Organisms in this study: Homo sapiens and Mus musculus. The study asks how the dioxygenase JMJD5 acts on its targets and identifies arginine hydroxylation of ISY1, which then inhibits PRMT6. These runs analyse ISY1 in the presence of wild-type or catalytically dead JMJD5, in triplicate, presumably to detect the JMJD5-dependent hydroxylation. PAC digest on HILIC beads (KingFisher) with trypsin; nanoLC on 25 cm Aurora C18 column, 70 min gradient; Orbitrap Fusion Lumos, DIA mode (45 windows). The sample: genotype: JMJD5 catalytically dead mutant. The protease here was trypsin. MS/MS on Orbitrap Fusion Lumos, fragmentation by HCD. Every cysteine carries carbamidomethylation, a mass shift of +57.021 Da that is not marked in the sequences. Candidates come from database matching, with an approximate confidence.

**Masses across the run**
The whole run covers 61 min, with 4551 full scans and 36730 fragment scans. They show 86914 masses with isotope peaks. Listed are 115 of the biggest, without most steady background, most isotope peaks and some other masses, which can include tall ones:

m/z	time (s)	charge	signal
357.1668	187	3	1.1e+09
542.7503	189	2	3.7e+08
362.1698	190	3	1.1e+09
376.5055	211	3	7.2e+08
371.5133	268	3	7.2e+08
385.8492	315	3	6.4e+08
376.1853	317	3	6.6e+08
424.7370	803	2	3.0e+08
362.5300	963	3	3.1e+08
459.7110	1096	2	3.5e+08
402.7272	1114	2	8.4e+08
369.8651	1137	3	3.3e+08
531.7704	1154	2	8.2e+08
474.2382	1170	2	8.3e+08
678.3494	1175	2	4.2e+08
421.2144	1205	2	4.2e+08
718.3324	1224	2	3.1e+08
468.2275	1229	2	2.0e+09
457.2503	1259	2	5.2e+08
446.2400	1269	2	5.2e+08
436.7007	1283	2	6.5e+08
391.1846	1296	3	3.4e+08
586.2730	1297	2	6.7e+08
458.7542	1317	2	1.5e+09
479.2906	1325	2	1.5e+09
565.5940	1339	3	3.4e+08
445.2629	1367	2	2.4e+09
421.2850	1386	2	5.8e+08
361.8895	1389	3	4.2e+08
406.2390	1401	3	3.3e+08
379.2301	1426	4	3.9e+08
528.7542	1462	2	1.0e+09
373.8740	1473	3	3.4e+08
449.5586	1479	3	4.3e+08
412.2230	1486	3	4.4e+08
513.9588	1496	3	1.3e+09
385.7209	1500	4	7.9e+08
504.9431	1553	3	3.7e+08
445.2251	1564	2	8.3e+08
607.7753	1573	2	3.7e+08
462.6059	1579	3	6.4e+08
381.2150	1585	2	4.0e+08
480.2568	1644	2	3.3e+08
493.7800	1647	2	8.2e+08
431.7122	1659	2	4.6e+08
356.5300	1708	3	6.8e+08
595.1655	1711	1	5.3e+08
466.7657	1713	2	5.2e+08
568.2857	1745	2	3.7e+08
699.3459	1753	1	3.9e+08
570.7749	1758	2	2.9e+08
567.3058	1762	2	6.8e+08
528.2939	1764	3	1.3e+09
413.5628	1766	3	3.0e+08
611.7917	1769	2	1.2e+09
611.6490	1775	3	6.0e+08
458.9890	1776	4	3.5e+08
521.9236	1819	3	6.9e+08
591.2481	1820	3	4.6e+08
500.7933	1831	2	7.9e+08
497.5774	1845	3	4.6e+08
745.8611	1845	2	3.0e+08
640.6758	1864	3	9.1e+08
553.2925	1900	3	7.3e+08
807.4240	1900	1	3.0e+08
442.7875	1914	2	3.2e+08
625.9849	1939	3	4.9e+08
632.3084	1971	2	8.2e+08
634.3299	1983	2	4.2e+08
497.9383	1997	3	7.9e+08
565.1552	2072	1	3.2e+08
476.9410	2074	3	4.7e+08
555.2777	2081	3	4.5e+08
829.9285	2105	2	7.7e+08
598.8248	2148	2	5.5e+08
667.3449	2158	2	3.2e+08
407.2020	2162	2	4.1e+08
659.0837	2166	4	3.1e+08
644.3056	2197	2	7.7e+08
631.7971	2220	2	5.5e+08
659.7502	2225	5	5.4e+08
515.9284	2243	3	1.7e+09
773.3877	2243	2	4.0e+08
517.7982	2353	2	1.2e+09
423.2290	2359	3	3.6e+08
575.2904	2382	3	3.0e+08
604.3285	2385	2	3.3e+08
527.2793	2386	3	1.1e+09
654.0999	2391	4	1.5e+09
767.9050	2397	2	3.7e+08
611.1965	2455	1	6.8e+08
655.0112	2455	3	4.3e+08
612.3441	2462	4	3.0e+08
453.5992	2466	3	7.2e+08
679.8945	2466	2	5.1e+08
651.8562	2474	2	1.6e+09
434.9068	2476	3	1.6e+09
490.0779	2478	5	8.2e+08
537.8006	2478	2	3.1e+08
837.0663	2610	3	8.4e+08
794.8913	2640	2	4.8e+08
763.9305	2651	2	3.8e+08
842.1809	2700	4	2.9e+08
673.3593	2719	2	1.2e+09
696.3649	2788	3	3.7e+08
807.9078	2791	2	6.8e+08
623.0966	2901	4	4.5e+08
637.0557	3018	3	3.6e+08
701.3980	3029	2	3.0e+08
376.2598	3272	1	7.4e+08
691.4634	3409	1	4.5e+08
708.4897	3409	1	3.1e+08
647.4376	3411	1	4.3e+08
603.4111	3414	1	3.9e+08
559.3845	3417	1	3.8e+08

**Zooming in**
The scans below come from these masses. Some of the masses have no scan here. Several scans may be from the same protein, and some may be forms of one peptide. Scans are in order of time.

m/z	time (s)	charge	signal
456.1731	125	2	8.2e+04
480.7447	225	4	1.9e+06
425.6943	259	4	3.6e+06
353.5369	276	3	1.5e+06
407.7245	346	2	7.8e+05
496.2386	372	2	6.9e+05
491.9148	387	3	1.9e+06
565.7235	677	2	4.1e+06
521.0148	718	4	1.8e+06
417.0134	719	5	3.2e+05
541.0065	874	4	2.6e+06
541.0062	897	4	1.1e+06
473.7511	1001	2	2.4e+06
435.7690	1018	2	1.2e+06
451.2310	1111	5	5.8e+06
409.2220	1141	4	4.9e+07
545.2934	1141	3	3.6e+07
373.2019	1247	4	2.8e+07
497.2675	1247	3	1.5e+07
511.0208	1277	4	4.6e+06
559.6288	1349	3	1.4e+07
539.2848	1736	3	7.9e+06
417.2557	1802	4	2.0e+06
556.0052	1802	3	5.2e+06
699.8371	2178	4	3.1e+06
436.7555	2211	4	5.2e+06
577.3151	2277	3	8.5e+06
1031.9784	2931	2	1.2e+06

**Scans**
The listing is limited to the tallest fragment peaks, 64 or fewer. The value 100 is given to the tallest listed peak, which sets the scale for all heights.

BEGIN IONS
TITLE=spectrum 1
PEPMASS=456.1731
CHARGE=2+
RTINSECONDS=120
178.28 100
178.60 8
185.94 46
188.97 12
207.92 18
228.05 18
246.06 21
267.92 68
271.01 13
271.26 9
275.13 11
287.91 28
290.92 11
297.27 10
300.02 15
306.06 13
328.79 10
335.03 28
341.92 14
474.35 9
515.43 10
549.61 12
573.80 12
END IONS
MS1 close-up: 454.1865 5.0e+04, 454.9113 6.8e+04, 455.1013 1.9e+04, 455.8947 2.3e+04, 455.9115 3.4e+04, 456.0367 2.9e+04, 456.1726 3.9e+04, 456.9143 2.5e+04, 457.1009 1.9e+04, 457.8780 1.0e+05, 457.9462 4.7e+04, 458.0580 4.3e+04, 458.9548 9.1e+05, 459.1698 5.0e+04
Best match: not identified

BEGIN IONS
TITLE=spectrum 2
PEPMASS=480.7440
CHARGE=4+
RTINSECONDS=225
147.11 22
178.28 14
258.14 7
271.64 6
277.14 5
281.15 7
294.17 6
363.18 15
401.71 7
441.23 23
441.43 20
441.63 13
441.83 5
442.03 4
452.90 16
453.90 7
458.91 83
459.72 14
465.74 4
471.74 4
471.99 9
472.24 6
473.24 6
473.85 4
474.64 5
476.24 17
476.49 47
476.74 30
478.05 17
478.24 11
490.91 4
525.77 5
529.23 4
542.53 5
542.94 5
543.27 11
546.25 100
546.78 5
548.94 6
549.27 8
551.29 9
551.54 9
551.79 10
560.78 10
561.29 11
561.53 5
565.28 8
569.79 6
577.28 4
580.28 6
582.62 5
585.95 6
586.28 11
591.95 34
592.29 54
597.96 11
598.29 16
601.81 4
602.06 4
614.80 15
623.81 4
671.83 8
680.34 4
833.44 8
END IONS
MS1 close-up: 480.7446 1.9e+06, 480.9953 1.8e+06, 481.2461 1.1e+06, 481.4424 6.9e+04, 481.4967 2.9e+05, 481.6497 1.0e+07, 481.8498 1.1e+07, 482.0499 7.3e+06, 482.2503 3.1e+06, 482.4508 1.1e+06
Best match: HRHDNRRDSGKPSTEK, probability 0.90
Labelled peaks:
| m/z | ion |
|---|---|
| 546.25 | b4 |
| 458.91 | y12 3+ |
| 592.29 | b15 3+ isotope |
| 476.49 | precursor-NH3 4+ |
| 591.95 | b15 3+ |
| 476.74 | precursor-NH3 4+ isotope |
| 147.11 | y1 |
| 476.24 | precursor-H2O 4+ |
| 363.18 | b8 3+ |
| 561.29 | y5 |
| 478.24 | b7-NH3 2+ |
| 549.27 | b14 3+ isotope |
| 833.44 | y8 |
| 671.83 | b11-NH3 2+ |
| 281.15 | y5 2+ |
| 453.90 | b11 3+ |
| 258.14 | y2-H2O |
| 548.94 | b14 3+ |
| 294.17 | b2 |
| 542.94 | y14 3+ |
| 277.14 | b2-NH3 |
| 529.23 | b4-NH3 |
| 680.34 | b11 2+ |

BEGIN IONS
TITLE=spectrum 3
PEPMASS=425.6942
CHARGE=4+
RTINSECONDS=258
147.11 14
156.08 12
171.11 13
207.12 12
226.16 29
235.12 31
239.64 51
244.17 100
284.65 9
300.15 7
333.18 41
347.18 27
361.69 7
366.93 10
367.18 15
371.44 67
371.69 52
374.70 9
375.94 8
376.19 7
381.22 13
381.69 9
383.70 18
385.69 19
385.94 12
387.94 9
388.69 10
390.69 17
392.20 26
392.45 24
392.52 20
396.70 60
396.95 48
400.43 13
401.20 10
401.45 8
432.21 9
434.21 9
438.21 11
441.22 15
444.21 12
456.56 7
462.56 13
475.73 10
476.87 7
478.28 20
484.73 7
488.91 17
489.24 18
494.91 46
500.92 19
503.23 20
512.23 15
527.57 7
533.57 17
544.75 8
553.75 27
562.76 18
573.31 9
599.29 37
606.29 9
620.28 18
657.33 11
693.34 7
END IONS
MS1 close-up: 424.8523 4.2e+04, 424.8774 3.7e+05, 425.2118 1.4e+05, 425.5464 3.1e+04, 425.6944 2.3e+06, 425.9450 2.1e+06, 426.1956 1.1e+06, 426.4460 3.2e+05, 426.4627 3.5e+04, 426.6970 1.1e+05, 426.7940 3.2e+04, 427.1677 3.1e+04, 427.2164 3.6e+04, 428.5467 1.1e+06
Best match: TPSRQSHSSSS(+79.97)PHPK, probability 0.45; else TPSRQSHSSS(+79.97)SPHPK, probability 0.15; else TPSRQSHSS(+79.97)SSPHPK, probability 0.15; else TPSRQSHS(+79.97)SSSPHPK, probability 0.15
Localization is not certain.
Labelled peaks, taking the likeliest candidate:
| m/z | ion |
|---|---|
| 244.17 | y2 |
| 239.64 | y4 2+ |
| 226.16 | y2-H2O |
| 478.28 | y4 |
| 562.76 | b11-H3PO4 2+ |
| 533.57 | y14 3+ |
| 441.22 | b8 2+ |
| 147.11 | y1 |
| 381.22 | y3 |
| 171.11 | a2 |
| 400.43 | y14 4+ |
| 657.33 | b6 |
| 388.69 | b7-H2O 2+ |
| 475.73 | b9-H2O 2+ |
| 401.20 | precursor-H3PO4 4+ |
| 432.21 | b8-H2O 2+ |
| 401.45 | precursor-H3PO4 4+ isotope |
| 484.73 | b9 2+ |
| 693.34 | int(PSRQSH) |

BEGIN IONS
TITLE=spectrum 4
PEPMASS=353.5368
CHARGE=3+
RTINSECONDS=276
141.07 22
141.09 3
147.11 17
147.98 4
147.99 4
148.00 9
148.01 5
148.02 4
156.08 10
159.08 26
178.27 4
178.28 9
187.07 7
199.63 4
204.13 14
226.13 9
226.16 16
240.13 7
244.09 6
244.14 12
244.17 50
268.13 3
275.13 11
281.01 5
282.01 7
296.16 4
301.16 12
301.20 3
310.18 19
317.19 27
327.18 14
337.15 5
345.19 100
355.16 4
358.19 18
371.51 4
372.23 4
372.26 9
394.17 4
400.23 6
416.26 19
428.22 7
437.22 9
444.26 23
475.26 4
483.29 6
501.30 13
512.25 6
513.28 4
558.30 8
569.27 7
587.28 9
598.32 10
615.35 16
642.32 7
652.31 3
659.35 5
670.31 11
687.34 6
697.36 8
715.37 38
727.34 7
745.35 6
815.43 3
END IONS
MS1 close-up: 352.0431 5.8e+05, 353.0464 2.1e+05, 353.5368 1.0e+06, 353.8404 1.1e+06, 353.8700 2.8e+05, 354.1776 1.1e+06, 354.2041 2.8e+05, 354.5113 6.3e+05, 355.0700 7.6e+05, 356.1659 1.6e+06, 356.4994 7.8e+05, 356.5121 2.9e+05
Best match: RSTVNEKPK, probability 0.99
Labelled peaks:
| m/z | ion |
|---|---|
| 345.19 | b3 |
| 244.17 | y2 |
| 317.19 | a3 |
| 444.26 | b4 |
| 416.26 | a4 |
| 147.11 | y1 |
| 615.35 | y5 |
| 226.16 | y2-H2O |
| 327.18 | b3-H2O |
| 501.30 | y4 |
| 244.14 | b2 |
| 670.31 | b6-NH3 |
| 598.32 | y5-NH3 |
| 372.26 | y3 |
| 226.13 | b2-H2O |
| 558.30 | b5 |
| 483.29 | y4-H2O |
| 244.09 | int(NE) |
| 687.34 | b6 |
| 659.35 | a6 |
| 815.43 | b7 |

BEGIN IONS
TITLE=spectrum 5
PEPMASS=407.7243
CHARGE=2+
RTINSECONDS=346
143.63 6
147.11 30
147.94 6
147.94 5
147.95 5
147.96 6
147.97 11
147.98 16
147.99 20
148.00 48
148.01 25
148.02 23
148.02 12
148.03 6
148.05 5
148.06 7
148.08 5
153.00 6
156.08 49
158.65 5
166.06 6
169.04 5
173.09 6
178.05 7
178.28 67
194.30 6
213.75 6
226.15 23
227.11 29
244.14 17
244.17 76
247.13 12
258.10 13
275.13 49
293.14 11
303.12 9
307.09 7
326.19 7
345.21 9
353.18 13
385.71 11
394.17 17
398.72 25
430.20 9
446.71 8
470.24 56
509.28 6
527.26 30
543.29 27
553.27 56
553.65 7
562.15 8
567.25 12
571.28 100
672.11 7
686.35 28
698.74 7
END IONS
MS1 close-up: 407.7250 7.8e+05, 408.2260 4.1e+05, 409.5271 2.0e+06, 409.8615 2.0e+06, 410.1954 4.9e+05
Best match: SRPETPK, probability 0.40
Labelled peaks:
| m/z | ion |
|---|---|
| 571.28 | b5 |
| 244.17 | y2 |
| 470.24 | b4 |
| 553.27 | b5-H2O |
| 147.11 | y1 |
| 227.11 | b2-NH3 |
| 543.29 | a5 |
| 398.72 | precursor-H2O 2+ |
| 226.15 | y2-H2O |
| 244.14 | b2 |
| 345.21 | y3 |

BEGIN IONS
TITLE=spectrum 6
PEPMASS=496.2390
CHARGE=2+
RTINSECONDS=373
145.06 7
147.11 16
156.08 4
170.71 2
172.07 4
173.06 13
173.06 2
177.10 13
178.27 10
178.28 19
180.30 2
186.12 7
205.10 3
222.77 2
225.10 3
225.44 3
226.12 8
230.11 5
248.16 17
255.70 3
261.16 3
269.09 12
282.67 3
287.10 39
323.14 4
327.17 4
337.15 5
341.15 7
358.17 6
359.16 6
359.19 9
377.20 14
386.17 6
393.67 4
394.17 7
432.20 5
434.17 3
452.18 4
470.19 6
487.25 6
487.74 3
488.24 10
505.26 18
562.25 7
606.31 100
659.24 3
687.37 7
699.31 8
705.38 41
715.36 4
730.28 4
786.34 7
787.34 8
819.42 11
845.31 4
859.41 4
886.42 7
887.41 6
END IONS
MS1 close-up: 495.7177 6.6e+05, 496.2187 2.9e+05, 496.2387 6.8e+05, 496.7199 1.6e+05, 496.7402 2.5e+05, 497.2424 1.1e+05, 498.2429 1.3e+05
Best match: DGNVTQETK, probability 0.99
Labelled peaks:
| m/z | ion |
|---|---|
| 606.31 | y5 |
| 705.38 | y6 |
| 287.10 | b3 |
| 505.26 | y4 |
| 248.16 | y2 |
| 147.11 | y1 |
| 377.20 | y3 |
| 173.06 | b2 |
| 269.09 | b3-H2O |
| 819.42 | y7 |
| 488.24 | y4-NH3 |
| 359.19 | y3-H2O |
| 341.15 | int(TQE-H2O) |
| 687.37 | y6-H2O |
| 145.06 | a2 |
| 487.25 | y4-H2O |
| 386.17 | b4 |
| 358.17 | a4 |
| 359.16 | int(TQE) |
| 470.19 | b5-NH3 |
| 230.11 | int(TQ) |
| 859.41 | y8-NH3 |
| 172.07 | int(GN) |

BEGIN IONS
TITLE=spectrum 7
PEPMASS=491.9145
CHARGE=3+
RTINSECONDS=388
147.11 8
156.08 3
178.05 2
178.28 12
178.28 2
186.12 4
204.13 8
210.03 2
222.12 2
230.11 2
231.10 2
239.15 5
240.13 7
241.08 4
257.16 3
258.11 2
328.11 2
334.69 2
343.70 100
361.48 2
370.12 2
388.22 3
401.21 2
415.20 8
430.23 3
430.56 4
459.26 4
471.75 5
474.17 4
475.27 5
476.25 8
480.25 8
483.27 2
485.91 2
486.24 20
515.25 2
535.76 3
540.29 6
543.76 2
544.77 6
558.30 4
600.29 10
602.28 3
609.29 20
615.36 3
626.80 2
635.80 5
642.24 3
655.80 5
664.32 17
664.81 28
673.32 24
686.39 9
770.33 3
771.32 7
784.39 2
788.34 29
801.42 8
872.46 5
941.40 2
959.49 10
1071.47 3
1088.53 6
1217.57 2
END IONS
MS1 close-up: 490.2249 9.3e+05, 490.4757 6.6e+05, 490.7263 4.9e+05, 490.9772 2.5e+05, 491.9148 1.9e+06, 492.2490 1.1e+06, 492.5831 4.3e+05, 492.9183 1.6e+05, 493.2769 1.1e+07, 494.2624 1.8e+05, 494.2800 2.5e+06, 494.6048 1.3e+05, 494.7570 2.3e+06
Best match: KQEESADARAPSGK, probability 0.99
Labelled peaks:
| m/z | ion |
|---|---|
| 343.70 | y7 2+ |
| 788.34 | b7 |
| 664.81 | y13-NH3 2+ |
| 673.32 | b6 |
| 609.29 | y12 2+ |
| 486.24 | precursor-NH3 3+ |
| 664.32 | b13 2+ |
| 959.49 | y10 |
| 600.29 | y12-H2O 2+ |
| 686.39 | y7 |
| 801.42 | y8 |
| 147.11 | y1 |
| 480.25 | y10 2+ |
| 204.13 | y2 |
| 240.13 | b2-NH3 |
| 771.32 | b7-NH3 |
| 1088.53 | y11 |
| 544.77 | y11 2+ |
| 655.80 | b13-NH3 2+ |
| 872.46 | y9 |
| 635.80 | b12 2+ |
| 239.15 | b2-H2O |
| 186.12 | y2-H2O |
| 459.26 | y5 |
| 388.22 | y4 |
| 257.16 | b2 |
| 615.36 | y6 |
| 602.28 | b5 |
| 535.76 | y11-H2O 2+ |
| 770.33 | b7-H2O |
| 258.11 | int(QE) |
| 485.91 | precursor-H2O 3+ |
| 784.39 | y8-NH3 |
| 401.21 | y8 2+ |
| 230.11 | int(QE-CO) |
| 626.80 | b12-H2O 2+ |
| 1217.57 | y12 |
| 334.69 | y7-H2O 2+ |
| 543.76 | b10 2+ |
| 515.25 | b4 |

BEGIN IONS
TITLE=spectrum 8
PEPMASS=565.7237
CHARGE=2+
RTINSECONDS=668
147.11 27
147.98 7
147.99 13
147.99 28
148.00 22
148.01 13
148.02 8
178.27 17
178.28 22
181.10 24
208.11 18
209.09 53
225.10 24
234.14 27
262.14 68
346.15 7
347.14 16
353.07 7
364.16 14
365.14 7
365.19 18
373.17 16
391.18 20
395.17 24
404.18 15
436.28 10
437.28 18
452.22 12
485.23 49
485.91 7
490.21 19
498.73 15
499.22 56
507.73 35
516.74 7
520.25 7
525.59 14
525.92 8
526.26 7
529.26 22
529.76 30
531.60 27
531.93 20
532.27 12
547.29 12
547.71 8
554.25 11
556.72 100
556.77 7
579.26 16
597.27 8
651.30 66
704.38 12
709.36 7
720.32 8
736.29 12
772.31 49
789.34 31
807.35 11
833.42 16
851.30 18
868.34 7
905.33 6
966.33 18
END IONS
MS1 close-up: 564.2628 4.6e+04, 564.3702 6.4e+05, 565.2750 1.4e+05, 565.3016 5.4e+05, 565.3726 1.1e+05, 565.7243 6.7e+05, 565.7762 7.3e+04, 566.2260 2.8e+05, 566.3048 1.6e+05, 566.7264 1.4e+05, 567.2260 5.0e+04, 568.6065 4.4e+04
Best match: QPSS(+79.97)PYEDK, probability 0.95; else QPS(+79.97)SPYEDK, probability 0.05
Localization is not certain.
Labelled peaks, taking the likeliest candidate:
| m/z | ion |
|---|---|
| 556.72 | precursor-H2O 2+ |
| 262.14 | y2 |
| 651.30 | y5 |
| 209.09 | b2-NH3 |
| 147.11 | y1 |
| 391.18 | y3 |
| 208.11 | b2-H2O |
| 851.30 | b7-H2O |
| 966.33 | b8-H2O |
| 373.17 | y3-H2O |
| 404.18 | y7-H3PO4 2+ |
| 554.25 | y4 |
| 807.35 | y7-H3PO4 |
| 720.32 | y6-H3PO4 |
| 516.74 | precursor-H3PO4 2+ |
| 905.33 | y7 |

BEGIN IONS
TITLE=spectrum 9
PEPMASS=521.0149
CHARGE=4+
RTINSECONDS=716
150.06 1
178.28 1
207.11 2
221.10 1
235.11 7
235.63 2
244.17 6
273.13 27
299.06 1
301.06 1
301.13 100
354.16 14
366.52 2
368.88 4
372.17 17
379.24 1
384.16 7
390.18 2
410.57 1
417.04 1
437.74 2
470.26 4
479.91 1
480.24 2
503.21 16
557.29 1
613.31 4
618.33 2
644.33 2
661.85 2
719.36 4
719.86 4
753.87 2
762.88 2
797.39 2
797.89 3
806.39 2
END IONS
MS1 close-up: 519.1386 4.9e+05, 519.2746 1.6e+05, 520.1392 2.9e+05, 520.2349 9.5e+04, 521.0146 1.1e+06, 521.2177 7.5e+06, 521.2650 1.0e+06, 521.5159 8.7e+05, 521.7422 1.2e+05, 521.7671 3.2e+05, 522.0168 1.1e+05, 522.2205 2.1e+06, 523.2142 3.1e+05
Best match: DKPRAAPRAQSGSDSSPEPK, probability 0.90
Labelled peaks:
| m/z | ion |
|---|---|
| 244.17 | y2 |
| 719.86 | b14 2+ isotope |
| 470.26 | y4 |
| 719.36 | b14 2+ |
| 797.89 | b16-NH3 2+ |
| 753.87 | b15-H2O 2+ |
| 235.63 | y4 2+ |
| 480.24 | b14 3+ isotope |
| 806.39 | b16 2+ |
| 618.33 | b12 2+ |
| 762.88 | b15 2+ |
| 644.33 | y6 |
| 661.85 | b13 2+ |
| 797.39 | b16-H2O 2+ |
| 557.29 | y5 |
| 479.91 | b14 3+ |

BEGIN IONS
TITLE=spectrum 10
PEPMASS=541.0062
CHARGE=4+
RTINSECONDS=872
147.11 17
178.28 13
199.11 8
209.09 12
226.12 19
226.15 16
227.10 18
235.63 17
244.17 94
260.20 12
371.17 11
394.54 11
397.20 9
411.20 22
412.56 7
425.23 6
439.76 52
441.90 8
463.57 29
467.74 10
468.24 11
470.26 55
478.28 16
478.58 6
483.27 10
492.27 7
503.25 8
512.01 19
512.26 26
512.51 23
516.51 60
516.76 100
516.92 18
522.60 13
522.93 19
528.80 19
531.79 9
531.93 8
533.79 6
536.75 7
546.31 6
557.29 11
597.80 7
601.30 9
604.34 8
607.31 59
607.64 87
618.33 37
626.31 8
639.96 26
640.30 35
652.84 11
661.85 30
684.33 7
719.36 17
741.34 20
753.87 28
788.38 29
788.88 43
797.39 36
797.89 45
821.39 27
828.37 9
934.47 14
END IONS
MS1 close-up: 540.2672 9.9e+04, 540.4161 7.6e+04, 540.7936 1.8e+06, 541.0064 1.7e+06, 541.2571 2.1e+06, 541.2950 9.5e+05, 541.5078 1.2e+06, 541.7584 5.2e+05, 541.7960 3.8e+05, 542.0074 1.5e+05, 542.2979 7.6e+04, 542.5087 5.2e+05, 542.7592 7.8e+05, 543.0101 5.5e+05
Against scan 9, this peptide measures about 79.97 Da heavier. Recurring here: that scan's b12 2+, b13 2+, b14 2+, y2, y4, y4 2+ and y5.
Best match: DKPRAAPRAQSGSDS(+79.97)SPEPK, probability 0.80; else DKPRAAPRAQSGSDSS(+79.97)PEPK, probability 0.05
Localization is not certain.
Labelled peaks, taking the likeliest candidate:
| m/z | ion |
|---|---|
| 516.76 | precursor-H3PO4 4+ isotope |
| 244.17 | y2 |
| 516.51 | precursor-H3PO4 4+ |
| 470.26 | y4 |
| 797.89 | b16-H3PO4 2+ isotope |
| 618.33 | b12 2+ |
| 797.39 | b16-H3PO4 2+ |
| 661.85 | b13 2+ |
| 753.87 | b15-H3PO4 2+ |
| 741.34 | y7-H3PO4 |
| 226.12 | b2-H2O |
| 227.10 | b2-NH3 |
| 719.36 | b14 2+ |
| 235.63 | y4 2+ |
| 147.11 | y1 |
| 226.15 | y2-H2O |
| 557.29 | y5 |
| 371.17 | y7-H3PO4 2+ |
| 652.84 | b13-H2O 2+ |
| 828.37 | y8-H3PO4 |
| 626.31 | y6-H3PO4 |
| 412.56 | b12 3+ |
| 536.75 | precursor-NH3 4+ |
| 546.31 | b10 2+ |

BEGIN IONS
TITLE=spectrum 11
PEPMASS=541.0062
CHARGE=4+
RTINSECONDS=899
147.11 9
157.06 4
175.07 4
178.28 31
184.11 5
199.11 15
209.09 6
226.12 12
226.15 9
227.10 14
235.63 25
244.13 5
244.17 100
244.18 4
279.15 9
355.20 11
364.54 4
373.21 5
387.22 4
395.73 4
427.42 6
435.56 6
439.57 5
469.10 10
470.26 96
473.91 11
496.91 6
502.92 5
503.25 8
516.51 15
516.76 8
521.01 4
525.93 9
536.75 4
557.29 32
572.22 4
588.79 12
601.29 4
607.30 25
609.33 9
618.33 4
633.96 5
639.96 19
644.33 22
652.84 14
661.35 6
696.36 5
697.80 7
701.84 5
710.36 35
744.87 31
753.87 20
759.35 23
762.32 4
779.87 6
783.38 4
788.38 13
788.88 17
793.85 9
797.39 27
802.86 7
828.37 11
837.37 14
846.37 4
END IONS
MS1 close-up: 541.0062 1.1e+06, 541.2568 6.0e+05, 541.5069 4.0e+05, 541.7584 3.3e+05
Against scan 9, this peptide measures about 79.97 Da heavier. Recurring here: that scan's y2, y4, y4 2+, y5 and y6. Shifted by that mass, divided by the ion's charge: that scan's b15 2+ to 802.86.
Best match: DKPRAAPRAQS(+79.97)GSDSSPEPK, probability 0.50; else DKPRAAPRAQSGS(+79.97)DSSPEPK, probability 0.40
Localization is not certain.
Labelled peaks, taking the likeliest candidate:
| m/z | ion |
|---|---|
| 244.17 | y2 |
| 470.26 | y4 |
| 710.36 | b14-H3PO4 2+ |
| 557.29 | y5 |
| 797.39 | b16-H3PO4 2+ |
| 235.63 | y4 2+ |
| 759.35 | y7 |
| 644.33 | y6 |
| 753.87 | b15-H3PO4 2+ |
| 516.51 | precursor-H3PO4 4+ |
| 227.10 | b2-NH3 |
| 652.84 | b13-H3PO4 2+ |
| 837.37 | b16-H2O 2+ |
| 226.12 | b2-H2O |
| 828.37 | y8-H2O |
| 355.20 | y3-H2O |
| 279.15 | y5 2+ |
| 609.33 | b12-H3PO4 2+ |
| 793.85 | b15-H2O 2+ |
| 226.15 | y2-H2O |
| 147.11 | y1 |
| 516.76 | precursor-H3PO4 4+ isotope |
| 802.86 | b15 2+ |
| 244.13 | b2 |
| 373.21 | y3 |
| 157.06 | int(SS-H2O) |
| 536.75 | precursor-NH3 4+ |
| 175.07 | int(SS) |
| 364.54 | b10 3+ |

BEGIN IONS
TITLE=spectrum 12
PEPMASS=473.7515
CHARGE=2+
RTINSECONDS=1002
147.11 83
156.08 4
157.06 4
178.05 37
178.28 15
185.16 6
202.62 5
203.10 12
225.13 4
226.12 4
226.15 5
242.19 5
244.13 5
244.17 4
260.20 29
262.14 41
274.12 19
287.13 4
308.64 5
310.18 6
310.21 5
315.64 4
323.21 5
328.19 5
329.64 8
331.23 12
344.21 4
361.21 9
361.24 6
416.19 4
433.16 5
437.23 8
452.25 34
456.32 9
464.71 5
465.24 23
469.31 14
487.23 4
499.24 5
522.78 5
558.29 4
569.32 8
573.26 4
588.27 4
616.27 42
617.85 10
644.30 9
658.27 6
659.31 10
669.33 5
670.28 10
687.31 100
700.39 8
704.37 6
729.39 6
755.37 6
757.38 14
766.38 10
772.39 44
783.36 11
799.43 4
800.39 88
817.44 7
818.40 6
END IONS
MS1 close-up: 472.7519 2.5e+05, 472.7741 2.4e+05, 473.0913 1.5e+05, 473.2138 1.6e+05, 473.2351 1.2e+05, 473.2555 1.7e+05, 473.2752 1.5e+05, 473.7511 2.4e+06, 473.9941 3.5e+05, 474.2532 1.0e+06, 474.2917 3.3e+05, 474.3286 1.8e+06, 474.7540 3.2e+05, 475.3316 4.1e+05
Best match: (+43.01)-SERAEALK, probability 0.85
Labelled peaks:
| m/z | ion |
|---|---|
| 687.31 | b6 |
| 800.39 | b7 |
| 147.11 | y1 |
| 772.39 | a7 |
| 616.27 | b5 |
| 260.20 | y2 |
| 465.24 | precursor-NH3 2+ |
| 331.23 | y3 |
| 783.36 | b7-NH3 |
| 659.31 | a6 |
| 670.28 | b6-NH3 |
| 308.64 | b5 2+ |
| 242.19 | y2-H2O |
| 344.21 | y6 2+ |
| 416.19 | b3 |
| 487.23 | b4 |
| 588.27 | a5 |
| 799.43 | y7-NH3 |

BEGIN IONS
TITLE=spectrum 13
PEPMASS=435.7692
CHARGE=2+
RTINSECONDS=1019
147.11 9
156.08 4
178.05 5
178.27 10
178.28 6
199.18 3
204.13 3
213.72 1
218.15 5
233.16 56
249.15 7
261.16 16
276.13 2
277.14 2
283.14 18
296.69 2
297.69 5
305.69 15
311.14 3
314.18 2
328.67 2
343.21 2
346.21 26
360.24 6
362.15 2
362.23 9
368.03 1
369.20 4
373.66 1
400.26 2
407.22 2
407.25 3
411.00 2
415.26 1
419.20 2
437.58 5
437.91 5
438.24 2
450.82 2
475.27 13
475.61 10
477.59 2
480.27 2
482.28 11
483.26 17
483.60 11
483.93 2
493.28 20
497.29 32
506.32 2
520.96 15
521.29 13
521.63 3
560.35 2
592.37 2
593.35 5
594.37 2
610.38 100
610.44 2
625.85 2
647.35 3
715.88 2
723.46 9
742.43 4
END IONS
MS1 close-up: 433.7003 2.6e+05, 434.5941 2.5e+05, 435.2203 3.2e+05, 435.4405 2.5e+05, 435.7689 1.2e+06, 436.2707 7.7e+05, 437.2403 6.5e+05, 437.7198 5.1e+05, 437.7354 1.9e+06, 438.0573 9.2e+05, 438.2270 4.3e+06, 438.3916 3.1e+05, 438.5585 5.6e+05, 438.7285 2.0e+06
Best match: FIIHRGK, probability 0.99
Labelled peaks:
| m/z | ion |
|---|---|
| 610.38 | y5 |
| 233.16 | a2 |
| 497.29 | y4 |
| 261.16 | b2 |
| 305.69 | y5 2+ |
| 723.46 | y6 |
| 147.11 | y1 |
| 362.23 | y6 2+ |
| 249.15 | y4 2+ |
| 360.24 | y3 |
| 593.35 | y5-NH3 |
| 204.13 | y2 |
| 407.25 | int(IHR) |
| 480.27 | y4-NH3 |
| 343.21 | y3-NH3 |

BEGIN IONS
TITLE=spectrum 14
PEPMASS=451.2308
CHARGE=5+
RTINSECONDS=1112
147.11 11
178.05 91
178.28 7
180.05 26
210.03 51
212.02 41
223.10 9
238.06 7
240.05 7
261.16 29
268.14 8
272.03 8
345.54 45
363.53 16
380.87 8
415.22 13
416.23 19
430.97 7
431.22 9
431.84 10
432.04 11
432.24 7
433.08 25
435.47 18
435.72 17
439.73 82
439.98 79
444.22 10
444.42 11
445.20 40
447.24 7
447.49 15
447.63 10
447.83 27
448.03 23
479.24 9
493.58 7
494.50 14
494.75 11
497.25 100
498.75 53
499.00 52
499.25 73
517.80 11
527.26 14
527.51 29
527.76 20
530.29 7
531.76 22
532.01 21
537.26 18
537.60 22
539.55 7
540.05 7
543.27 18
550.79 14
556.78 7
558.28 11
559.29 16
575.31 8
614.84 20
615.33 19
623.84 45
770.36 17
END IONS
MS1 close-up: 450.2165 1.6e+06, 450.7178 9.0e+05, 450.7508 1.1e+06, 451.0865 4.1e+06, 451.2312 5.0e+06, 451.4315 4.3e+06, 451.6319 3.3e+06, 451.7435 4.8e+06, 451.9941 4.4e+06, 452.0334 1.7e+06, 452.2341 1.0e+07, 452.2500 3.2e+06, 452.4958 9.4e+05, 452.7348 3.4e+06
Best match: QRPDGRSVSESLRRDHDNK, probability 0.60
Labelled peaks:
| m/z | ion |
|---|---|
| 497.25 | b4 |
| 261.16 | y2 |
| 447.83 | precursor-NH3 5+ |
| 448.03 | precursor-NH3 5+ isotope |
| 147.11 | y1 |
| 447.63 | precursor-H2O 5+ |
| 479.24 | b4-H2O |
| 268.14 | b2-NH3 |
| 380.87 | y9 3+ |
| 556.78 | b10 2+ |

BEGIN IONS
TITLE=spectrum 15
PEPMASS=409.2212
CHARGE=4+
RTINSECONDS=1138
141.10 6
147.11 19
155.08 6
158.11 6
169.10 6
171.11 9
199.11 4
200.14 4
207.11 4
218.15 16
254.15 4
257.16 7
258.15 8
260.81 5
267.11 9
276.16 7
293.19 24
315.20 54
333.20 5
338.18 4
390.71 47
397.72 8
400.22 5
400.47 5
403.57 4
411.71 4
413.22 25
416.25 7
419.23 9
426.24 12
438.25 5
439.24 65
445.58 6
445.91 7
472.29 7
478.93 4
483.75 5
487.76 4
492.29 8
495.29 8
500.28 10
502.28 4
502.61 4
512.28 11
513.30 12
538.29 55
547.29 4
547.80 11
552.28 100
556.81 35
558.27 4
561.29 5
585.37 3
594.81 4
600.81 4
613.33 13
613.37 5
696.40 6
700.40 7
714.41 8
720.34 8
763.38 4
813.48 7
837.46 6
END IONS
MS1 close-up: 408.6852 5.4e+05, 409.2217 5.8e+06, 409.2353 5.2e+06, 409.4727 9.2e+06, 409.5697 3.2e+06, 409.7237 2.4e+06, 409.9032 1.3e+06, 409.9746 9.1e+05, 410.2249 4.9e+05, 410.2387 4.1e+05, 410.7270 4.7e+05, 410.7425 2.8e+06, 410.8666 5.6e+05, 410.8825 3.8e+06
Best match: EAVREGRPPEPTPAK, probability 0.99
Labelled peaks:
| m/z | ion |
|---|---|
| 552.28 | b10-H2O 2+ |
| 315.20 | y3 |
| 390.71 | b7-H2O 2+ |
| 147.11 | y1 |
| 218.15 | y2 |
| 513.30 | y5 |
| 171.11 | int(AV) |
| 495.29 | y5-H2O |
| 257.16 | y5 2+ |
| 416.25 | y4 |
| 445.91 | y12 3+ isotope |
| 445.58 | y12 3+ |
| 141.10 | int(PA-CO) |
| 158.11 | y3 2+ |
| 169.10 | int(PA) |
| 561.29 | b10 2+ |
| 438.25 | b4-H2O |
| 199.11 | int(PT) |
| 600.81 | b11-H2O 2+ |
| 502.61 | y14 3+ isotope |
| 502.28 | y14 3+ |
| 487.76 | b9-H2O 2+ |
| 200.14 | y2-H2O |

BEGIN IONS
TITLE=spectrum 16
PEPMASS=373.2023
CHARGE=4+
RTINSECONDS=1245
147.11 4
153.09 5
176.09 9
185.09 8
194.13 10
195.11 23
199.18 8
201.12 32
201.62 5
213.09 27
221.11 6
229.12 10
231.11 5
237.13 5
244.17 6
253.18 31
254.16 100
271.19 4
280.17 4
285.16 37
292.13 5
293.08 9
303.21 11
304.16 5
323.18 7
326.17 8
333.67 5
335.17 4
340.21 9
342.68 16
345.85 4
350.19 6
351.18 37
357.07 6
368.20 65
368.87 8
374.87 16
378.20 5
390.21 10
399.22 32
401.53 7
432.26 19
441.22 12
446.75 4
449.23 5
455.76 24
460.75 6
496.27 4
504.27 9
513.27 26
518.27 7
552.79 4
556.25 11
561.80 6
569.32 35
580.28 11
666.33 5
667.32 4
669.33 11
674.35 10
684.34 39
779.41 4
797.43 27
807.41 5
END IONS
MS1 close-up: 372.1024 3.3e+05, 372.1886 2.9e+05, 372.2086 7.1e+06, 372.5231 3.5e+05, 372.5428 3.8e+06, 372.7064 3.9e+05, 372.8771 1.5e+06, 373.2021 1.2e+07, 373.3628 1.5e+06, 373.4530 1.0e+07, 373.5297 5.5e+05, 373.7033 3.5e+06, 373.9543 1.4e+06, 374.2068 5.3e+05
Best match: RPNPDILDHERK, probability 0.99
Labelled peaks:
| m/z | ion |
|---|---|
| 254.16 | b2 |
| 368.20 | b3 |
| 684.34 | y5 |
| 351.18 | b3-NH3 |
| 285.16 | y4 2+ |
| 569.32 | y4 |
| 399.22 | y6 2+ |
| 201.12 | int(DI-CO) |
| 213.09 | int(PD) |
| 797.43 | y6 |
| 513.27 | y8 2+ |
| 455.76 | y7 2+ |
| 432.26 | y3 |
| 374.87 | y9 3+ |
| 342.68 | y5 2+ |
| 580.28 | b5 |
| 303.21 | y2 |
| 390.21 | y6-H2O 2+ |
| 229.12 | int(DI) |
| 176.09 | b3-NH3 2+ |
| 504.27 | y8-H2O 2+ |
| 340.21 | a3 |
| 326.17 | int(PDI) |
| 185.09 | int(PD-CO) |
| 561.80 | y9 2+ |
| 350.19 | b3-H2O |
| 666.33 | y5-H2O |
| 237.13 | b2-NH3 |
| 333.67 | y5-H2O 2+ |
| 446.75 | y7-H2O 2+ |
| 779.41 | y6-H2O |
| 667.32 | y5-NH3 |
| 552.79 | y9-H2O 2+ |
| 147.11 | y1 |

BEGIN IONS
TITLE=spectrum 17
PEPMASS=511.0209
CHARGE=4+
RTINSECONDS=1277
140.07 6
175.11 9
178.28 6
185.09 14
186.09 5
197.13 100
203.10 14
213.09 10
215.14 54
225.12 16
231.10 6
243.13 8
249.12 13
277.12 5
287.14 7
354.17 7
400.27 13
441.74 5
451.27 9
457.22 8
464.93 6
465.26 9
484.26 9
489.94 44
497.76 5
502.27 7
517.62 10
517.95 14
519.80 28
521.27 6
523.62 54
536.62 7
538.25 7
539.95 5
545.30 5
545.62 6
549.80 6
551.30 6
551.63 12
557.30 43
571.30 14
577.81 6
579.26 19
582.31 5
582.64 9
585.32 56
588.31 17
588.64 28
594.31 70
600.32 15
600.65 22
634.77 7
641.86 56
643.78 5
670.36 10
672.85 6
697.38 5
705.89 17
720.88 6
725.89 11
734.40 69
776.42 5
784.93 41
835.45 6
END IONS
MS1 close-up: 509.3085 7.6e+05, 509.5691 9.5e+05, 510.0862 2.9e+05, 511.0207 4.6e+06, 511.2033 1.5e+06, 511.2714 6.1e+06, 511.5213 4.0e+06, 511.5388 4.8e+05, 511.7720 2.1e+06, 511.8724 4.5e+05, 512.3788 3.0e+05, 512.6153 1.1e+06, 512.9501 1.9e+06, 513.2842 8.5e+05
Best match: EIETTGQIMHRAENRKK, probability 0.50; else ELETTGQIMHRAENRKK, probability 0.50
The I/L forms fit the peaks equally well.
Labelled peaks, taking the likeliest candidate:
| m/z | ion |
|---|---|
| 734.40 | y12 2+ |
| 585.32 | y9 2+ |
| 641.86 | y10 2+ |
| 215.14 | a2 |
| 523.62 | y13 3+ |
| 489.94 | y12 3+ |
| 557.30 | y14 3+ |
| 784.93 | y13 2+ |
| 519.80 | y8 2+ |
| 600.65 | y15 3+ isotope |
| 705.89 | y11 2+ |
| 225.12 | b2-H2O |
| 600.32 | y15 3+ |
| 185.09 | int(TT-H2O) |
| 203.10 | int(TT) |
| 725.89 | y12-NH3 2+ |
| 213.09 | int(ET-H2O) |
| 451.27 | y7 2+ |
| 175.11 | int(TT-CO) |
| 243.13 | b2 |
| 287.14 | int(TGQ) |
| 354.17 | b3-H2O |
| 231.10 | int(ET) |
| 835.45 | y14 2+ |
| 776.42 | y13-NH3 2+ |
| 186.09 | int(GQ) |
| 697.38 | y11-NH3 2+ |

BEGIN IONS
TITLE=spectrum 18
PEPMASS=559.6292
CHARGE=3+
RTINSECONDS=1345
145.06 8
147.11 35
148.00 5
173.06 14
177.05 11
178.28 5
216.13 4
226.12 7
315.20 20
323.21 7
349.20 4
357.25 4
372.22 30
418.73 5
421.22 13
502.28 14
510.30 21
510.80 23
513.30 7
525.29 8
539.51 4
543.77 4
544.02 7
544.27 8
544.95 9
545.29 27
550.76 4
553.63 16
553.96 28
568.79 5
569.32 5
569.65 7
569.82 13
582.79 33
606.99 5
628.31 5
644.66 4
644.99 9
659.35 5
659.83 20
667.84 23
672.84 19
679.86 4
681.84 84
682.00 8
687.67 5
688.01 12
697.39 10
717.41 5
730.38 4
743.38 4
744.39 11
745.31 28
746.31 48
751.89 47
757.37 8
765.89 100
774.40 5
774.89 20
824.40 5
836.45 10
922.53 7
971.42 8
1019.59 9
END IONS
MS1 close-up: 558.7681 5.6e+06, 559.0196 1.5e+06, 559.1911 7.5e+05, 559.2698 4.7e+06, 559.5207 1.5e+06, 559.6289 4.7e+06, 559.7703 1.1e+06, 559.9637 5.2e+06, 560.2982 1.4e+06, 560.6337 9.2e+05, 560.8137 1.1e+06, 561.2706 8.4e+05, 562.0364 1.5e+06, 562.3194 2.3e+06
Compared with scan 15, this peptide measures about 43.01 Da heavier. Recurring here: scan 15's y1, y3, y5 and y14 3+. Moved by the same mass, divided by the ion's charge: that scan's b10 2+ to 582.79.
Best match: (+43.01)-EAVREGRPPEPTPAK, probability 0.80
Labelled peaks:
| m/z | ion |
|---|---|
| 765.89 | b14 2+ |
| 681.84 | b12 2+ |
| 147.11 | y1 |
| 582.79 | b10 2+ |
| 553.96 | precursor-NH3 3+ |
| 315.20 | y3 |
| 672.84 | b12-H2O 2+ |
| 553.63 | precursor-H2O 3+ |
| 173.06 | b1 |
| 502.28 | y14 3+ |
| 421.22 | b7 2+ |
| 836.45 | y8 |
| 525.29 | y10 2+ |
| 145.06 | a1 |
| 757.37 | b14-NH3 2+ |
| 513.30 | y5 |
| 418.73 | y8 2+ |
| 628.31 | b5 |
| 659.35 | y12-NH3 2+ |
| 824.40 | b7-NH3 |

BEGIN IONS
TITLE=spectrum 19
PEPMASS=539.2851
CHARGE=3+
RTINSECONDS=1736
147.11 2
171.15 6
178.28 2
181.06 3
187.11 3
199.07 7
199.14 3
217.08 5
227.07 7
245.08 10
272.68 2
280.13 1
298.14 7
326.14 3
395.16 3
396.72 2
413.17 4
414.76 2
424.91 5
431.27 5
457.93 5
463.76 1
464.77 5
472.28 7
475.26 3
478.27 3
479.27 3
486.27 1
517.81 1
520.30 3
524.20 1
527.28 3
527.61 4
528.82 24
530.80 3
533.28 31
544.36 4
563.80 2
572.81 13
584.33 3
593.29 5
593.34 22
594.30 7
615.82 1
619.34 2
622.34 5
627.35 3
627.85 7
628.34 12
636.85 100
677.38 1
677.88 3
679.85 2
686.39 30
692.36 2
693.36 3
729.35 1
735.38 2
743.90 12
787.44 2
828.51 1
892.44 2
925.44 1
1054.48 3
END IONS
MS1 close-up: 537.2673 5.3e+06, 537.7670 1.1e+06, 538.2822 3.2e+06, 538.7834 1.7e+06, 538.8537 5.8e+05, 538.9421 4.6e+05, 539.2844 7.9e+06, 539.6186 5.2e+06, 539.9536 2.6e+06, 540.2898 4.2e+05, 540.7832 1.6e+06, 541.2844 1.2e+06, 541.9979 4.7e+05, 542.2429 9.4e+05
Best match: EDVSELRNELQRK, probability 0.99
Labelled peaks:
| m/z | ion |
|---|---|
| 636.85 | y10 2+ |
| 533.28 | precursor-H2O 3+ |
| 686.39 | y11 2+ |
| 528.82 | y8 2+ |
| 593.34 | y9 2+ |
| 743.90 | y12 2+ |
| 628.34 | y10-NH3 2+ |
| 245.08 | b2 |
| 627.85 | y10-H2O 2+ |
| 227.07 | b2-H2O |
| 472.28 | y7 2+ |
| 457.93 | y11 3+ |
| 217.08 | a2 |
| 431.27 | y3 |
| 593.29 | b10 2+ |
| 424.91 | y10 3+ |
| 544.36 | y4 |
| 413.17 | b4-H2O |
| 326.14 | b3-H2O |
| 584.33 | y9-H2O 2+ |
| 520.30 | y8-NH3 2+ |
| 1054.48 | b9-H2O |
| 187.11 | int(VS) |
| 677.88 | y11-NH3 2+ |
| 787.44 | y6 |
| 147.11 | y1 |
| 272.68 | y4 2+ |
| 925.44 | b8-H2O |
| 463.76 | y7-NH3 2+ |
| 486.27 | int(SELR) |
| 677.38 | y11-H2O 2+ |

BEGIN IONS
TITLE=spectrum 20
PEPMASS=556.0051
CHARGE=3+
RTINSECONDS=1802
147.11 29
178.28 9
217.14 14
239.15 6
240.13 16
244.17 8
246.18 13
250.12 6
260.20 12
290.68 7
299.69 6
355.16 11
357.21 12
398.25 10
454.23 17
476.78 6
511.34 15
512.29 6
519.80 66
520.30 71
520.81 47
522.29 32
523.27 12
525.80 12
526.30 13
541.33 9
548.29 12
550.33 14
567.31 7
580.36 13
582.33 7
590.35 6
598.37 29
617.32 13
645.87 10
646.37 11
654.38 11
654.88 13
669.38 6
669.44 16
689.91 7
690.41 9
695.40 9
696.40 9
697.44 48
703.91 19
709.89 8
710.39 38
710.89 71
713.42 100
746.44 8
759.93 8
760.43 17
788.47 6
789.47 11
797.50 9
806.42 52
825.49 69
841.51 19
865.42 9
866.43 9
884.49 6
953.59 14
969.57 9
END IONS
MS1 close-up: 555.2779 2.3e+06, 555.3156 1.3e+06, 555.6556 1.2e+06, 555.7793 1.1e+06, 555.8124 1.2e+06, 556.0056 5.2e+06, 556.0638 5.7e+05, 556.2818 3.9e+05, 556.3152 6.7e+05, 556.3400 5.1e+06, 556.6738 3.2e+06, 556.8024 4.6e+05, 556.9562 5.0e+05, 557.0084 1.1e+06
Best match: RLQLSVQKPEQVIK, probability 0.99
Labelled peaks:
| m/z | ion |
|---|---|
| 713.42 | y6 |
| 825.49 | b7 |
| 697.44 | b6 |
| 147.11 | y1 |
| 598.37 | b5 |
| 703.91 | b12 2+ |
| 841.51 | y7 |
| 454.23 | int(PEQV) |
| 669.44 | a6 |
| 511.34 | b4 |
| 953.59 | b8 |
| 550.33 | precursor-NH3 3+ |
| 654.88 | b11 2+ isotope |
| 580.36 | b5-H2O |
| 260.20 | y2 |
| 357.21 | y6 2+ |
| 355.16 | int(PEQ) |
| 646.37 | b11-NH3 2+ isotope |
| 654.38 | b11 2+ |
| 645.87 | b11-NH3 2+ |
| 398.25 | b3 |
| 696.40 | y6-NH3 |
| 797.50 | a7 |
| 695.40 | y6-H2O |
| 969.57 | y8 |
| 690.41 | y12-H2O 2+ isotope |
| 244.17 | y4 2+ |
| 290.68 | b5-H2O 2+ |
| 689.91 | y12-H2O 2+ |
| 567.31 | int(PEQVI) |
| 476.78 | y8-NH3 2+ |
| 299.69 | b5 2+ |
| 590.35 | b10 2+ |

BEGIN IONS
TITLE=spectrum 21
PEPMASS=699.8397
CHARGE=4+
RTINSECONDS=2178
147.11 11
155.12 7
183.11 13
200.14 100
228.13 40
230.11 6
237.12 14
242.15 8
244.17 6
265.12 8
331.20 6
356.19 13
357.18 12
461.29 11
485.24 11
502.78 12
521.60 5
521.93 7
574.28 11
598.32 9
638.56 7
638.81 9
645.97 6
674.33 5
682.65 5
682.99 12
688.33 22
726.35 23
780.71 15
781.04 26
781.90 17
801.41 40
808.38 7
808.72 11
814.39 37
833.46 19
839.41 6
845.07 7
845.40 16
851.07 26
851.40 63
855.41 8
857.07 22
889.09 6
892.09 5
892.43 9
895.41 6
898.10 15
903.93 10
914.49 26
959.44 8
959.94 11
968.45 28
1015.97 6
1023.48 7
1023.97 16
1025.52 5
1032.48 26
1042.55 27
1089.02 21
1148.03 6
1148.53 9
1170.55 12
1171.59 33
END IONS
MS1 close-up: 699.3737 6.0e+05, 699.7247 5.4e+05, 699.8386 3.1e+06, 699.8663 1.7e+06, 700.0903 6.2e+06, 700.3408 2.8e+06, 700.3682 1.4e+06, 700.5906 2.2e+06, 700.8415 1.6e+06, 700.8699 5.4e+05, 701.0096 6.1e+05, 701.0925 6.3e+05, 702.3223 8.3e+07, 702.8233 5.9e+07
Best match: NLQTYLQEEDTRMQQADRDWKK, probability 0.99
Labelled peaks:
| m/z | ion |
|---|---|
| 200.14 | a2 |
| 228.13 | b2 |
| 814.39 | y19 3+ |
| 968.45 | y15 2+ |
| 1032.48 | y16 2+ |
| 781.04 | y18 3+ isotope |
| 726.35 | y17 3+ |
| 857.07 | y20 3+ |
| 1089.02 | y17 2+ |
| 781.90 | y12 2+ |
| 1023.97 | b17-H2O 2+ |
| 780.71 | y18 3+ |
| 237.12 | int(TY-CO) |
| 356.19 | b3 |
| 1170.55 | y18 2+ |
| 147.11 | y1 |
| 959.94 | y15-NH3 2+ |
| 461.29 | y3 |
| 903.93 | y14 2+ |
| 959.44 | y15-H2O 2+ |
| 265.12 | int(TY) |
| 242.15 | int(LQ) |
| 521.93 | y12 3+ isotope |
| 1023.48 | y16-H2O 2+ |
| 645.97 | y15 3+ |
| 230.11 | int(QT) |
| 839.41 | y13 2+ |
| 895.41 | y14-NH3 2+ |
| 521.60 | y12 3+ |
Likely also present: NLEQILNGGESPK [z=2] - y2 244.17, y3 331.20, b3 357.18, b4 485.24, y6 574.28, b5 598.32, y7 688.33, y8 801.41, y9 914.49, y10 1042.55

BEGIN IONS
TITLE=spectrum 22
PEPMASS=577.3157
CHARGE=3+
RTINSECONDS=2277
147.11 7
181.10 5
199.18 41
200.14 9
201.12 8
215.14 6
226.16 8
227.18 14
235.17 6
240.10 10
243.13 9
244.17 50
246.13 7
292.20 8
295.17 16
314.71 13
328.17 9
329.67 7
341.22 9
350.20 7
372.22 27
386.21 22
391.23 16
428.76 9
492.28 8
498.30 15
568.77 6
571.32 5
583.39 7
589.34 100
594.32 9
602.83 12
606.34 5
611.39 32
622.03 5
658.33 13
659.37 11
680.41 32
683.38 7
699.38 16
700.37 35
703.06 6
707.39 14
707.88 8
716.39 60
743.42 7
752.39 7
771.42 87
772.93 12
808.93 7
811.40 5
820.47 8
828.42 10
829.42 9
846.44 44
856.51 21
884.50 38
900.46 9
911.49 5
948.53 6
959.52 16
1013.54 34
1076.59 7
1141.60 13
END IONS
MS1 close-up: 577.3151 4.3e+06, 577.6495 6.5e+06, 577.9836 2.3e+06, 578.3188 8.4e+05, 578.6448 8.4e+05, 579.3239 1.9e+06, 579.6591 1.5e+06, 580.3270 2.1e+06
Best match: ILRDICIEQPTFPK, probability 0.99
Labelled peaks:
| m/z | ion |
|---|---|
| 589.34 | y5 |
| 771.42 | b6 |
| 244.17 | y2 |
| 846.44 | y7 |
| 199.18 | a2 |
| 884.50 | b7 |
| 700.37 | y6-NH3 |
| 1013.54 | b8 |
| 611.39 | b5 |
| 386.21 | b6 2+ |
| 856.51 | a7 |
| 391.23 | y3 |
| 699.38 | y6-H2O |
| 295.17 | y5 2+ |
| 959.52 | y8 |
| 498.30 | b4 |
| 227.18 | b2 |
| 1141.60 | b9 |
| 828.42 | y7-H2O |
| 243.13 | int(IE) |
| 829.42 | y7-NH3 |
| 226.16 | y2-H2O |
| 492.28 | y4 |
| 147.11 | y1 |
| 808.93 | y13 2+ |
| 583.39 | a5 |
| 752.39 | y12 2+ |
| 743.42 | a6 |
| 350.20 | y6-H2O 2+ |
| 215.14 | int(IE-CO) |
| 571.32 | y5-H2O |

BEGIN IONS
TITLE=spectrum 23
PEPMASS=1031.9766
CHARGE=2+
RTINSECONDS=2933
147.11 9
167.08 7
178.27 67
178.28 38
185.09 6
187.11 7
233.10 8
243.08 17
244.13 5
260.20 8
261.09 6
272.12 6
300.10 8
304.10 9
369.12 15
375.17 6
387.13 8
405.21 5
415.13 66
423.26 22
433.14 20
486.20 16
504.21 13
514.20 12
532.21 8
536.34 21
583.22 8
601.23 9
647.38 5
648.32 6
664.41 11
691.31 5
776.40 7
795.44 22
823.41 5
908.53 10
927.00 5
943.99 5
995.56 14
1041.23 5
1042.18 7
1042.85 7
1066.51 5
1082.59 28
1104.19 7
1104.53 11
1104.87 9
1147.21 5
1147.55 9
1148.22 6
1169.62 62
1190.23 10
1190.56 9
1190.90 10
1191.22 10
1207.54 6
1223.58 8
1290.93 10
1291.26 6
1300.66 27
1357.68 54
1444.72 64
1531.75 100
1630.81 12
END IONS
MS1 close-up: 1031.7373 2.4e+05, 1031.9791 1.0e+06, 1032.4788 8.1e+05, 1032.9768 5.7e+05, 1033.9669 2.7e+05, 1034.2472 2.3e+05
Best match: EMGDVSSGMSSSIMQLYLK, probability 0.99
Labelled peaks:
| m/z | ion |
|---|---|
| 1531.75 | y14 |
| 415.13 | b4-H2O |
| 1444.72 | y13 |
| 1169.62 | y10 |
| 1357.68 | y12 |
| 1082.59 | y9 |
| 1300.66 | y11 |
| 423.26 | y3 |
| 795.44 | y6 |
| 536.34 | y4 |
| 433.14 | b4 |
| 243.08 | b2-H2O |
| 995.56 | y8 |
| 504.21 | a5 |
| 514.20 | b5-H2O |
| 1630.81 | y15 |
| 664.41 | y5 |
| 908.53 | y7 |
| 147.11 | y1 |
| 601.23 | b6-H2O |
| 304.10 | int(MGD) |
| 532.21 | b5 |
| 233.10 | a2 |
| 260.20 | y2 |
| 300.10 | b3-H2O |
| 187.11 | int(VS) |
| 261.09 | b2 |
| 272.12 | int(GDV) |
| 647.38 | y5-NH3 |
| 405.21 | int(QLY) |

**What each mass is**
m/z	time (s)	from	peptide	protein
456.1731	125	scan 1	no label	-
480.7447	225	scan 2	HRHDNRRDSGKPSTEK	NIPBL
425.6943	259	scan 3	TPSRQSHSSSS(+79.97)PHPK (site uncertain)	SRRM2
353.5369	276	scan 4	RSTVNEKPK	NIPBL
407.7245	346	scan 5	SRPETPK (only a guess)	NIPBL, if the peptide is right
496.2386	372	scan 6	DGNVTQETK	NIPBL
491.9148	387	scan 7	KQEESADARAPSGK	FLII
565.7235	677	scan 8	QPSS(+79.97)PYEDK (site uncertain)	SRRM2
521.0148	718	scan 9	DKPRAAPRAQSGSDSSPEPK	SRRM2
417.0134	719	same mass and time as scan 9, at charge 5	DKPRAAPRAQSGSDSSPEPK	SRRM2
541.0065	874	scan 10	DKPRAAPRAQSGSDS(+79.97)SPEPK (site uncertain)	SRRM2
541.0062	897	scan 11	DKPRAAPRAQS(+79.97)GSDSSPEPK (site uncertain)	SRRM2
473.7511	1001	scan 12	(+43.01)-SERAEALK	NIPBL
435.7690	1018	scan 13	FIIHRGK	FLII
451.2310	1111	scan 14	QRPDGRSVSESLRRDHDNK (uncertain)	NIPBL, if the peptide is right
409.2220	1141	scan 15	EAVREGRPPEPTPAK	SRRM2
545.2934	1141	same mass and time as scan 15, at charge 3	EAVREGRPPEPTPAK	SRRM2
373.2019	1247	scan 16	RPNPDILDHERK	SRRM2
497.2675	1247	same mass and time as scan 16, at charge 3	RPNPDILDHERK	SRRM2
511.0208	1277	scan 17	EIETTGQIMHRAENRKK (I or L uncertain)	NIPBL
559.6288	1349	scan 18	(+43.01)-EAVREGRPPEPTPAK (uncertain)	SRRM2, if the peptide is right
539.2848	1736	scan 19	EDVSELRNELQRK	MED28
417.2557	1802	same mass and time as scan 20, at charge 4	RLQLSVQKPEQVIK	MED28
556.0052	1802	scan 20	RLQLSVQKPEQVIK	MED28
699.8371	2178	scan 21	NLQTYLQEEDTRMQQADRDWKK	NIPBL
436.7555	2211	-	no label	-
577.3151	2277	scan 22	ILRDICIEQPTFPK	NIPBL
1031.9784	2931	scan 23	EMGDVSSGMSSSIMQLYLK	NIPBL

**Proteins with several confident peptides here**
- Scans 2, 4, 6, 12, 17, 21, 22 and 23: 8 peptides of Nipped-B-like protein (NIPBL, Q6KC79). These scans cover residues 760-775, 795-802, 966-974, 1076-1084, 1709-1725, 1871-1884, 2236-2257 and 2266-2284 of its 2804 residues. Scans 5 and 14 may belong here too.
- Scans 3, 8, 9, 10, 11, 15 and 16: 5 peptides of Serine/arginine repetitive matrix protein 2 (SRRM2, Q9UQ35). These scans cover residues 52-63, 330-338, 829-843, 1606-1625 and 2588-2602 of its 2752 residues. Scan 18 may belong here too.
- Scans 7 and 13: 2 peptides of Protein flightless-1 homolog (FLII, Q13045). These scans cover residues 459-472 and 1038-1044 of its 1269 residues.
- Scans 19 and 20: 2 peptides of Mediator of RNA polymerase II transcription subunit 28 (MED28, Q9H204). These scans cover residues 99-125 of its 178 residues.